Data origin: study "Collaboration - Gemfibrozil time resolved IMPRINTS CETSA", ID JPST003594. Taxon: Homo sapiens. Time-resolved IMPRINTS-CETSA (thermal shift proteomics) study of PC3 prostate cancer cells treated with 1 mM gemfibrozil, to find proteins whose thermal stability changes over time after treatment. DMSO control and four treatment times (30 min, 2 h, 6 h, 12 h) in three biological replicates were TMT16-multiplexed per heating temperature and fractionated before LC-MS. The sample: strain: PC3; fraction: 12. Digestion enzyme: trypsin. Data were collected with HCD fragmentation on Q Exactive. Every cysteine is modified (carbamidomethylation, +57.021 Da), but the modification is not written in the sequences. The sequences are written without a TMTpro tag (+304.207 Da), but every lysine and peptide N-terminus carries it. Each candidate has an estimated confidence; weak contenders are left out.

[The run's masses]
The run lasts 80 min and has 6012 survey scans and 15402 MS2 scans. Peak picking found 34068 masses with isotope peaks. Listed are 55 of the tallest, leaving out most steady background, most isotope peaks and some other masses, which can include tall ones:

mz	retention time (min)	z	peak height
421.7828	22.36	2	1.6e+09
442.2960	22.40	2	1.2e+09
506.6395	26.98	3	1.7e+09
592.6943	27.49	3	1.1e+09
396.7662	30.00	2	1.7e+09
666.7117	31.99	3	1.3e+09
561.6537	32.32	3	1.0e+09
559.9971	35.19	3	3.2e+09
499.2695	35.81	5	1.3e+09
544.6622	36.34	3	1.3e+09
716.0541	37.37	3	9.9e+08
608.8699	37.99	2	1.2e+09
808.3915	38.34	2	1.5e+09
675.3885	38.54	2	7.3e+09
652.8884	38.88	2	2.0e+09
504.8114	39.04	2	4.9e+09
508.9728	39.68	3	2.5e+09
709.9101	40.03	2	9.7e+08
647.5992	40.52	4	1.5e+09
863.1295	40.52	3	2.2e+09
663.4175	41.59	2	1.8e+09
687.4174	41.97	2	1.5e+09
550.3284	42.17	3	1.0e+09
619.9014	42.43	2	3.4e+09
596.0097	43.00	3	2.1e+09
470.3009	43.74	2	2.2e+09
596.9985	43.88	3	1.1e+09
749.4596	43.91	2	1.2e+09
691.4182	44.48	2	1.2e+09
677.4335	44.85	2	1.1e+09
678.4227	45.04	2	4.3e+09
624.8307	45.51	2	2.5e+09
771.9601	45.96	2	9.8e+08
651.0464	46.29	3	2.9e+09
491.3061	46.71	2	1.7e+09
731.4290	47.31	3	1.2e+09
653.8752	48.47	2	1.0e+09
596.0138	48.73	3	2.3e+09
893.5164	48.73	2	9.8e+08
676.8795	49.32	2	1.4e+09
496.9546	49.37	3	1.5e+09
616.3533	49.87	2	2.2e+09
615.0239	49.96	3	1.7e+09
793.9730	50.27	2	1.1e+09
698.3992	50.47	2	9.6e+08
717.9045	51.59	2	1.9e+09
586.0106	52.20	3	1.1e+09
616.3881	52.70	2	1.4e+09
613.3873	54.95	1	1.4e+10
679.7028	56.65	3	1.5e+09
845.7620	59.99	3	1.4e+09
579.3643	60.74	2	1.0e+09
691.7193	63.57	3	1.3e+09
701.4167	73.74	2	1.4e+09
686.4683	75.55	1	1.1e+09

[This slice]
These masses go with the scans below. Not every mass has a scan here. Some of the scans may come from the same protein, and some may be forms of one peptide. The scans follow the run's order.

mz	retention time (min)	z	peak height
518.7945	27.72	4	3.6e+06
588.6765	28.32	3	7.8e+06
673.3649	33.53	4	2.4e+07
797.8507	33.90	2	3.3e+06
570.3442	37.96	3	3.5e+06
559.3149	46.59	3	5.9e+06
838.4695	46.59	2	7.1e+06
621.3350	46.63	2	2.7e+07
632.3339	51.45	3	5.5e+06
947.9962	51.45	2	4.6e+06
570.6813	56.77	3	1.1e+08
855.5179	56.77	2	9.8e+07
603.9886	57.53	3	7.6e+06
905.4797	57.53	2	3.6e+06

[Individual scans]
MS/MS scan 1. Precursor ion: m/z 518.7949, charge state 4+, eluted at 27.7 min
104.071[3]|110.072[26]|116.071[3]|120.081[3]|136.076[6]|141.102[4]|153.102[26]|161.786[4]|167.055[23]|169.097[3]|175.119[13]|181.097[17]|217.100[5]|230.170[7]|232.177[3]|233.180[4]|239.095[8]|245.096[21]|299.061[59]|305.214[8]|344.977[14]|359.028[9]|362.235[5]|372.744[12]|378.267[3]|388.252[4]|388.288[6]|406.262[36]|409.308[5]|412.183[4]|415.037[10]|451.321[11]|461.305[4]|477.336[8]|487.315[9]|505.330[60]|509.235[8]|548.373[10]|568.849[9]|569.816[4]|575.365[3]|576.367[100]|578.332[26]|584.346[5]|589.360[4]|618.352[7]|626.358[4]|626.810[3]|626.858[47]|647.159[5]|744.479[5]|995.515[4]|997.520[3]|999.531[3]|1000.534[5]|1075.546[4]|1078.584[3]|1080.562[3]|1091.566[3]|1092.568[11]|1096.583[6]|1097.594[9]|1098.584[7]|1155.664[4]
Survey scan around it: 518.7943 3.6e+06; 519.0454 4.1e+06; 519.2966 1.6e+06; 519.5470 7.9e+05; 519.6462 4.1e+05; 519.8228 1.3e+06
Suggested sequence: TVAPM[Oxidation]PPAQDHKR (prob. 99%)
Annotated peaks: imm(H) = 110.072, int. AP-CO = 141.102, int. AP = 169.097, y1 = 175.119, int. PM[Oxidation]-CO = 217.100, int. PM[Oxidation] = 245.096, tag ion = 305.214, y3++ = 372.744, a1 = 378.267, b1 = 406.262, int. PAQD = 412.183, a2 = 477.336, b2-H2O = 487.315, b2 = 505.330, int. PPAQD = 509.235, a3 = 548.373, y7-NH3++ = 569.816, b3 = 576.367, y7++ = 578.332, y8++ = 626.858, y3 = 744.479, y7 = 1155.664

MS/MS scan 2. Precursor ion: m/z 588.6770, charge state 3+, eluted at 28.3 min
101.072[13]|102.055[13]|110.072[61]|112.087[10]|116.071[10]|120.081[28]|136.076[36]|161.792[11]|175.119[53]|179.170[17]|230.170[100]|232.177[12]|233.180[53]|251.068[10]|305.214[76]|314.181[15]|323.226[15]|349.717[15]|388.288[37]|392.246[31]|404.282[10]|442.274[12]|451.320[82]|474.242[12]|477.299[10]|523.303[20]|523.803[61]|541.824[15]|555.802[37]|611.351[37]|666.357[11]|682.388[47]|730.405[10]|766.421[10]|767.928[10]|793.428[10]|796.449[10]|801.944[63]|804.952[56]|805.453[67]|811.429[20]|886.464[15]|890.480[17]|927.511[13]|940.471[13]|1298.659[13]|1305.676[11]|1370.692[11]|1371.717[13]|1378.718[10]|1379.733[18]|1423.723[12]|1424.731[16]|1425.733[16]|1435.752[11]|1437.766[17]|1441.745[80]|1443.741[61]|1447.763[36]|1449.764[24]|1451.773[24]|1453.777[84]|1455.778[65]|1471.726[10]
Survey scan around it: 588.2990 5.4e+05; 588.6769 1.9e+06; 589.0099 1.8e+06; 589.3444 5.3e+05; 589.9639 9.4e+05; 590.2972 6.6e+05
Suggested sequence: SKEEACK (prob. 90%)
Annotated peaks: imm(E) = 102.055, tag ion = 305.214, b1 = 392.246, y1 = 451.320, b3++ = 477.299, b4++ = 541.824, y2 = 611.351, y3 = 682.388, y4 = 811.429, y5 = 940.471

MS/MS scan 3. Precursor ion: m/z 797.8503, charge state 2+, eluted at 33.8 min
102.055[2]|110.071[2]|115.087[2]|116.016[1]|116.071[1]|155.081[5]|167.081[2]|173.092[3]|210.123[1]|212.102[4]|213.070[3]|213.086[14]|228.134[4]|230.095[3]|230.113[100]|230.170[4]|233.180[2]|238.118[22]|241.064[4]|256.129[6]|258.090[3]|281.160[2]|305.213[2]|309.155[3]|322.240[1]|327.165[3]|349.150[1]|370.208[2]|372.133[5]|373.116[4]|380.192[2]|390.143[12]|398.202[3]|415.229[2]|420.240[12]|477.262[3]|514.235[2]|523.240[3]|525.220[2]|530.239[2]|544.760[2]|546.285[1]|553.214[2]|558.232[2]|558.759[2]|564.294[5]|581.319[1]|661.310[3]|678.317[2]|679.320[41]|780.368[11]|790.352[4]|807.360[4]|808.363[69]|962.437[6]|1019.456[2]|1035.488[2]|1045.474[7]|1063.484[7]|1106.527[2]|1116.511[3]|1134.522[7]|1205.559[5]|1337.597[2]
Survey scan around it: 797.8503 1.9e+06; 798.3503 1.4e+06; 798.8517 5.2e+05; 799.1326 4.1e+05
Suggested sequence: DGSDEPGTAACPN (prob. 99%)
Annotated peaks: imm(E) = 102.055, int. PG = 155.081, int. TA = 173.092, y2-H2O = 212.102, y2-NH3 = 213.086, int. CP-CO = 230.095, y2 = 230.113, int. PGT-H2O = 238.118, int. PGT = 256.129, int. CP = 258.090, tag ion = 305.213, int. PGTA = 327.165, y3-H2O = 372.133, y3-NH3 = 373.116, y3 = 390.143, int. PGTAA = 398.202, b1 = 420.240, b2 = 477.262, b3-H2O = 546.285, int. PGTAAC = 558.232, b3 = 564.294, b4-H2O = 661.310, b4 = 679.320, a5 = 780.368, b5-H2O = 790.352, b5 = 808.363, b7 = 962.437, a8 = 1035.488, b8-H2O = 1045.474, b8 = 1063.484, a9 = 1106.527, b9-H2O = 1116.511, b9 = 1134.522, b10 = 1205.559

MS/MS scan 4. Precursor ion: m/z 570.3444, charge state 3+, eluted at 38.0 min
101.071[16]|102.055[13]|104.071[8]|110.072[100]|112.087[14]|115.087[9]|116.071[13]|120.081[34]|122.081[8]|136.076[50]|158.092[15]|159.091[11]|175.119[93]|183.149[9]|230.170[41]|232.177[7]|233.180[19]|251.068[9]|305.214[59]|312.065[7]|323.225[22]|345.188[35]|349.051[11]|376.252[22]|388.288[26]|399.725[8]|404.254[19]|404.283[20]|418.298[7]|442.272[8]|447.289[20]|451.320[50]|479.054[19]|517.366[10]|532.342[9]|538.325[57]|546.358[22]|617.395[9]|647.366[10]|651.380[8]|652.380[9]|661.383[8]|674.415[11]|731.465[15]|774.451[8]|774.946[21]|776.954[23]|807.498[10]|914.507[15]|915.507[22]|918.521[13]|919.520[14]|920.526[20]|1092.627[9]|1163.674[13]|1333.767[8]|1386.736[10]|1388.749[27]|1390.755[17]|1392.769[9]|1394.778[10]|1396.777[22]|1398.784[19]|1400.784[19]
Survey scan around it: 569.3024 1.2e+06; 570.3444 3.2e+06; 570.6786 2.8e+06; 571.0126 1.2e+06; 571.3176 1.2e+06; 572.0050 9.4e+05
Suggested sequence: AAVAGLDKAER (prob. 99%)
Annotated peaks: imm(E) = 102.055, imm(R-NH3) = 112.087, y1-NH3 = 158.092, y1 = 175.119, tag ion = 305.214, b1 = 376.252, y4++ = 404.254, b2 = 447.289, b3 = 546.358, b4 = 617.395, b5 = 674.415, y4 = 807.498, y7 = 1092.627, y8 = 1163.674, y10 = 1333.767

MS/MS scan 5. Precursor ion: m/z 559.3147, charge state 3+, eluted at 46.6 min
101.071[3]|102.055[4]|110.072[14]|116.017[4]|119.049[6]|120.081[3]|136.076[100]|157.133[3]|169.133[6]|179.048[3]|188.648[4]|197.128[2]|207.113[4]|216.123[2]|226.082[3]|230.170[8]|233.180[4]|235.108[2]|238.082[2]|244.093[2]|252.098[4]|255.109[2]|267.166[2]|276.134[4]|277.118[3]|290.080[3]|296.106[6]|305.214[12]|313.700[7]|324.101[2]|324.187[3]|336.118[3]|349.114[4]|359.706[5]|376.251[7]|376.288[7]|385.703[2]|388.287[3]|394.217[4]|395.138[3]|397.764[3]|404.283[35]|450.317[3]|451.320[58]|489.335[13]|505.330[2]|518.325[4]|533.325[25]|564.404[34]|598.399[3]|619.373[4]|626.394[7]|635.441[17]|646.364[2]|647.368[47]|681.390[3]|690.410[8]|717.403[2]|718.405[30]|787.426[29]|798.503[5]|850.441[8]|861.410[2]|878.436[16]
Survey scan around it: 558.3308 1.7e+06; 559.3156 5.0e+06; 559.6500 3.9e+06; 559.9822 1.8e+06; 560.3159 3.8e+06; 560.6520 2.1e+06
Suggested sequence: VENACYALK (prob. 99%)
Annotated peaks: imm(E) = 102.055, imm(Y) = 136.076, int. YA-CO = 207.113, int. EN-H2O = 226.082, int. YA = 235.108, int. EN = 244.093, int. CY-CO = 296.106, tag ion = 305.214, int. CY = 324.101, a1 = 376.288, int. ACY = 395.138, b1 = 404.283, y1 = 451.320, a2 = 505.330, b2 = 533.325, y2 = 564.404, a3 = 619.373, y3 = 635.441, b3 = 647.368, a4 = 690.410, b4 = 718.405, y4 = 798.503, a5 = 850.441, b5-NH3 = 861.410, b5 = 878.436

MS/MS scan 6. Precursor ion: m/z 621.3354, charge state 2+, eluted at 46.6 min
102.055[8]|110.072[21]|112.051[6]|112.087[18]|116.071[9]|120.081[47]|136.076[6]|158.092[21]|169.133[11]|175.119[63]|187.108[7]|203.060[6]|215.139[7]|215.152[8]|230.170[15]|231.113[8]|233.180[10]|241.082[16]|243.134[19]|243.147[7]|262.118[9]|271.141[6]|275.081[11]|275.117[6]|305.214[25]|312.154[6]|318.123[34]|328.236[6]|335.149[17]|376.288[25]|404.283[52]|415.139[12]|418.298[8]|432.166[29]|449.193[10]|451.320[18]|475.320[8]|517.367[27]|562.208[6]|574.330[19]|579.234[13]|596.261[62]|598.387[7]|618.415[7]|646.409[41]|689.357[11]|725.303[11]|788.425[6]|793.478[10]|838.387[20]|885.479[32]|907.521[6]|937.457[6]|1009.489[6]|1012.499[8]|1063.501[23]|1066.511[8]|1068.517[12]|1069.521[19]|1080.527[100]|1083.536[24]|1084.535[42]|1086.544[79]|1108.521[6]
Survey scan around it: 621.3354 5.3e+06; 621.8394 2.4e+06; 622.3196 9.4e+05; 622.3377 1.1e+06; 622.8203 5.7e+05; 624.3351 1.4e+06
Suggested sequence: VLEFNCR (prob. 99%)
Annotated peaks: imm(E) = 102.055, imm(R-NH3) = 112.087, imm(F) = 120.081, y1-NH3 = 158.092, y1 = 175.119, int. LE-CO = 215.139, int. LE = 243.134, int. FN = 262.118, int. NC = 275.081, tag ion = 305.214, y2-NH3 = 318.123, y2 = 335.149, a1 = 376.288, b1 = 404.283, y3-NH3 = 432.166, y3 = 449.193, b2 = 517.367, y4-NH3 = 579.234, y4 = 596.261, a3 = 618.415, b3 = 646.409, y5 = 725.303, b4 = 793.478, y6 = 838.387, b5 = 907.521

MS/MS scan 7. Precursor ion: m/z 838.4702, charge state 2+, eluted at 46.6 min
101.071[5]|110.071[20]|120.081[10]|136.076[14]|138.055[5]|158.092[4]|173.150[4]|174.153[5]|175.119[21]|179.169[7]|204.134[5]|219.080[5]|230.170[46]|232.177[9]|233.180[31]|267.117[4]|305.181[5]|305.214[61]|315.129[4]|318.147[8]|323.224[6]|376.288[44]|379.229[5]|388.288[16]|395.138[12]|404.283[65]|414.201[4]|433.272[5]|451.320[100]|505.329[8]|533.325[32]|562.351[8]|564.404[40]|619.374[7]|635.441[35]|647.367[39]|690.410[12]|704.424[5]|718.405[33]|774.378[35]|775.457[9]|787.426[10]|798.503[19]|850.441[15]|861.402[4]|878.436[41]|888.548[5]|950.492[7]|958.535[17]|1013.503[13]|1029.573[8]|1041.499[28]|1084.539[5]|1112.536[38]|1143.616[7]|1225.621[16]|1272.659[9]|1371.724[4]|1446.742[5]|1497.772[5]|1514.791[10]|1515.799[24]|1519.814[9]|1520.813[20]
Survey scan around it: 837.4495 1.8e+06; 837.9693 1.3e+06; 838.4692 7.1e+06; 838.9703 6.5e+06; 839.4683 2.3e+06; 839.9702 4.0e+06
The same neutral mass as scan 5, at another charge and at about the same time. Recurring here: scan 5's b2, b3, b4, b5, y1, y2, y3 and y4.
Suggested sequence: VENACYALK (prob. 99%)
Annotated peaks: imm(Y) = 136.076, tag ion = 305.214, int. ENA = 315.129, a1 = 376.288, int. ACY = 395.138, b1 = 404.283, y1 = 451.320, a2 = 505.329, b2 = 533.325, y2 = 564.404, a3 = 619.374, y3 = 635.441, b3 = 647.367, a4 = 690.410, b4 = 718.405, y4 = 798.503, a5 = 850.441, b5-NH3 = 861.402, b5 = 878.436, y5 = 958.535, a6 = 1013.503, y6 = 1029.573, b6 = 1041.499, a7 = 1084.539, b7 = 1112.536, y7 = 1143.616, b8 = 1225.621, y8 = 1272.659

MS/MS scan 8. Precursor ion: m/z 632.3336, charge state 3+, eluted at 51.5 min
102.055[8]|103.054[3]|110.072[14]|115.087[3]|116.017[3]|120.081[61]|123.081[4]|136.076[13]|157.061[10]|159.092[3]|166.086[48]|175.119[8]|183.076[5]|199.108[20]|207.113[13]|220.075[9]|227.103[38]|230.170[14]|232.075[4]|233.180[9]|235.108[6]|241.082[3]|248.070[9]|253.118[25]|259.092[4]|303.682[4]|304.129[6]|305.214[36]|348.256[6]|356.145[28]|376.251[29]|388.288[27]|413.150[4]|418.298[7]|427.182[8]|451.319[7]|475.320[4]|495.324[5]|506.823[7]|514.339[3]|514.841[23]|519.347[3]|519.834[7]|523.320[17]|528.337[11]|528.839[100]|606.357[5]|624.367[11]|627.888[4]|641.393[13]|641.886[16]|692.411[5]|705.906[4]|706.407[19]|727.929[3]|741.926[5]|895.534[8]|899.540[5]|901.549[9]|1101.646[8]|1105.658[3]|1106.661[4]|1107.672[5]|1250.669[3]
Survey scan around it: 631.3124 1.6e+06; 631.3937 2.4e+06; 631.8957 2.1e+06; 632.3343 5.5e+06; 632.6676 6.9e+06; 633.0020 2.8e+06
Suggested sequence: AFTKPEEACSF (prob. 99%)
Annotated peaks: imm(E) = 102.055, imm(F) = 120.081, y1 = 166.086, int. PE-CO = 199.108, int. CS-CO = 220.075, int. PE = 227.103, int. AC = 232.075, y2-H2O = 235.108, int. EE-H2O = 241.082, int. CS = 248.070, y2 = 253.118, int. EE = 259.092, tag ion = 305.214, a1 = 348.256, int. PEE = 356.145, b1 = 376.251, y3 = 413.150, int. PEEA = 427.182, a2 = 495.324, b4-H2O++ = 519.834, b2 = 523.320, b4++ = 528.839, b3-H2O = 606.357, b3 = 624.367, b6++ = 641.886, b7++ = 706.407, b8++ = 741.926

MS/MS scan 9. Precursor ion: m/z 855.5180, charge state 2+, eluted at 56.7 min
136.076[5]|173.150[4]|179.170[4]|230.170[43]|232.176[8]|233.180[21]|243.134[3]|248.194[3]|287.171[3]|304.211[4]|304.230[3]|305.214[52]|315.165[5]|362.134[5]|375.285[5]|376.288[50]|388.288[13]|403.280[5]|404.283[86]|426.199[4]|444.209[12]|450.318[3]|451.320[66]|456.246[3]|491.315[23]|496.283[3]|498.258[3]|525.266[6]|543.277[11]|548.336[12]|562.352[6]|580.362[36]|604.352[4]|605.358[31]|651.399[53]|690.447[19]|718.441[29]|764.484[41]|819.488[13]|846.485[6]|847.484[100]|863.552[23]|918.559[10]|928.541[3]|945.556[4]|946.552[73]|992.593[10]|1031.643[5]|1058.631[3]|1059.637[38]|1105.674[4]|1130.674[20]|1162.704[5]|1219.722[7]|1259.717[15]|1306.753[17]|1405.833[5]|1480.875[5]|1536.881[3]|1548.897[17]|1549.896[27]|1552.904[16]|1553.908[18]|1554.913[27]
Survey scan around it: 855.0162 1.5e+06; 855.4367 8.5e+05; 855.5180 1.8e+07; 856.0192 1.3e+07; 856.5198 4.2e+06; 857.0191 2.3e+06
Suggested sequence: VSGGLEVLAEK (prob. 99%)
Annotated peaks: int. LE = 243.134, tag ion = 305.214, int. SGGL = 315.165, a1 = 376.288, b1 = 404.283, y1 = 451.320, b2 = 491.315, b3 = 548.336, y2-H2O = 562.352, y2 = 580.362, b4 = 605.358, y3 = 651.399, a5 = 690.447, b5 = 718.441, y4 = 764.484, a6 = 819.488, b6 = 847.484, y5 = 863.552, a7 = 918.559, b7-H2O = 928.541, b7 = 946.552, y6 = 992.593, a8 = 1031.643, b8 = 1059.637, y7 = 1105.674, b9 = 1130.674, y8 = 1162.704, y9 = 1219.722, b10 = 1259.717, y10 = 1306.753

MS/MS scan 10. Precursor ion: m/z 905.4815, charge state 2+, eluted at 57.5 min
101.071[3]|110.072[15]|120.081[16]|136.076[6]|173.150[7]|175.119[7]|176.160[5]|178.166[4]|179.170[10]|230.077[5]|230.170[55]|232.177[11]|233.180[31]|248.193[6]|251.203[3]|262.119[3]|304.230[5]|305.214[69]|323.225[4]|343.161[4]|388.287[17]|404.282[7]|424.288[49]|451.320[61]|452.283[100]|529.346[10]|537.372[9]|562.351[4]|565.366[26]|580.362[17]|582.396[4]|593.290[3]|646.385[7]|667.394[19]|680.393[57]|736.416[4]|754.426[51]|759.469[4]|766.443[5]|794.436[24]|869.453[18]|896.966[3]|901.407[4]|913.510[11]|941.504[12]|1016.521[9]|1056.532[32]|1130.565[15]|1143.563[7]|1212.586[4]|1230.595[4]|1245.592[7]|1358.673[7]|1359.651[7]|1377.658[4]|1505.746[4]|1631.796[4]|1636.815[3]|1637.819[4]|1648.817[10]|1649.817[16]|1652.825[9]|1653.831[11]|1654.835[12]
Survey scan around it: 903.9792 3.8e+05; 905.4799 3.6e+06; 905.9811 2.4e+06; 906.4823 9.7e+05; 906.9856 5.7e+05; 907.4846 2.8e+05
Suggested sequence: FLDNFDSSEK (prob. 99%)
Annotated peaks: imm(F) = 120.081, int. DN = 230.077, int. NF = 262.119, tag ion = 305.214, int. LDN = 343.161, a1 = 424.288, y1 = 451.320, b1 = 452.283, a2 = 537.372, y2-H2O = 562.351, b2 = 565.366, y2 = 580.362, y3 = 667.394, b3 = 680.393, y4-H2O = 736.416, y4 = 754.426, a4 = 766.443, b4 = 794.436, y5 = 869.453, p-NH3++ = 896.966, a5 = 913.510, b5 = 941.504, y6 = 1016.521, b6 = 1056.532, y7 = 1130.565, b7 = 1143.563, b8-H2O = 1212.586, b8 = 1230.595, y8 = 1245.592, y9 = 1358.673

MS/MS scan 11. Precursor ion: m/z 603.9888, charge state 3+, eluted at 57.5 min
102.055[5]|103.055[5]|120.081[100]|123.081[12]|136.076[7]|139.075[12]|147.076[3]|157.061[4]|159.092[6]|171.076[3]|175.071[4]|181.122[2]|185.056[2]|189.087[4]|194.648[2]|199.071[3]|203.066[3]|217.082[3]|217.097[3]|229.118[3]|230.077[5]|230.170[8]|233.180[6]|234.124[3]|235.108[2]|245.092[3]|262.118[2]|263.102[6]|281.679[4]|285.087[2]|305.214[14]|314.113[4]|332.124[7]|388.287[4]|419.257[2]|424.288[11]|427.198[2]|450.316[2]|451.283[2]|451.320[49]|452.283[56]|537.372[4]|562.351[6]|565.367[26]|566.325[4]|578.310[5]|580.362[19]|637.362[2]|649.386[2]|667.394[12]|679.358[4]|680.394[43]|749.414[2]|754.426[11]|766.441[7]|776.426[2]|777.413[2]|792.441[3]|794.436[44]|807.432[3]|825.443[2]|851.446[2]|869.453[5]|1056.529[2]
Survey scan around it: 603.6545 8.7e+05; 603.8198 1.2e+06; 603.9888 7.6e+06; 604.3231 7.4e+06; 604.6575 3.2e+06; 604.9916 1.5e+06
The same neutral mass as scan 10, at another charge and at about the same time. Shared peaks include that scan's b3, b4, b6, y1, y2, y3, y4 and y5.
Suggested sequence: FLDNFDSSEK (prob. 99%)
Annotated peaks: imm(E) = 102.055, imm(F) = 120.081, int. SS-CO = 147.076, int. SS-H2O = 157.061, int. SS = 175.071, int. DS-H2O = 185.056, int. SE-CO = 189.087, int. SE-H2O = 199.071, int. DS = 203.066, int. SE = 217.082, int. LD = 229.118, int. DN = 230.077, int. NF-CO = 234.124, int. FD-CO = 235.108, int. NF = 262.118, int. FD = 263.102, y2-H2O++ = 281.679, tag ion = 305.214, a1 = 424.288, y1 = 451.320, b1 = 452.283, a2 = 537.372, y2-H2O = 562.351, b2 = 565.367, y2 = 580.362, y3-H2O = 649.386, y3 = 667.394, b3 = 680.394, y4 = 754.426, a4 = 766.441, b4-H2O = 776.426, b4-NH3 = 777.413, b4 = 794.436, y5-H2O = 851.446, y5 = 869.453, b6 = 1056.529

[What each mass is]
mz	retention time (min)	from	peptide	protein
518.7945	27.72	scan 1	TVAPM[Oxidation]PPAQDHKR	GART
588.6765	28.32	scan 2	SKEEACK	GART
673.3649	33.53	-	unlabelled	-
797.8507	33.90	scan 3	DGSDEPGTAACPN	PRKCSH
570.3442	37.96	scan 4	AAVAGLDKAER	GART
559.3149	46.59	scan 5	VENACYALK	TSNAX
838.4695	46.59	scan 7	VENACYALK	TSNAX
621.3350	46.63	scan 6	VLEFNCR	GART
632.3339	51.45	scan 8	AFTKPEEACSF	GART
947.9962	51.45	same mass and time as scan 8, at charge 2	AFTKPEEACSF	GART
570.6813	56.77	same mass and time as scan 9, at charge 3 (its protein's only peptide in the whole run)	VSGGLEVLAEK	ANP32A (or a close relative) (rests on one peptide)
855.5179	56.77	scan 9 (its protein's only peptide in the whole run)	VSGGLEVLAEK	ANP32A (or a close relative) (rests on one peptide)
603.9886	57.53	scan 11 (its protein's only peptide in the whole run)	FLDNFDSSEK	CAPS (rests on one peptide)
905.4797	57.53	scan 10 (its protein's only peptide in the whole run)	FLDNFDSSEK	CAPS (rests on one peptide)

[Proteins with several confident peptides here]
- Scans 1, 2, 4, 6 and 8: 5 peptides of Trifunctional purine biosynthetic protein adenosine-3 (GART, P22102). These scans cover residues 126-136, 163-169, 208-220, 286-292 and 845-855 of its 1010 residues.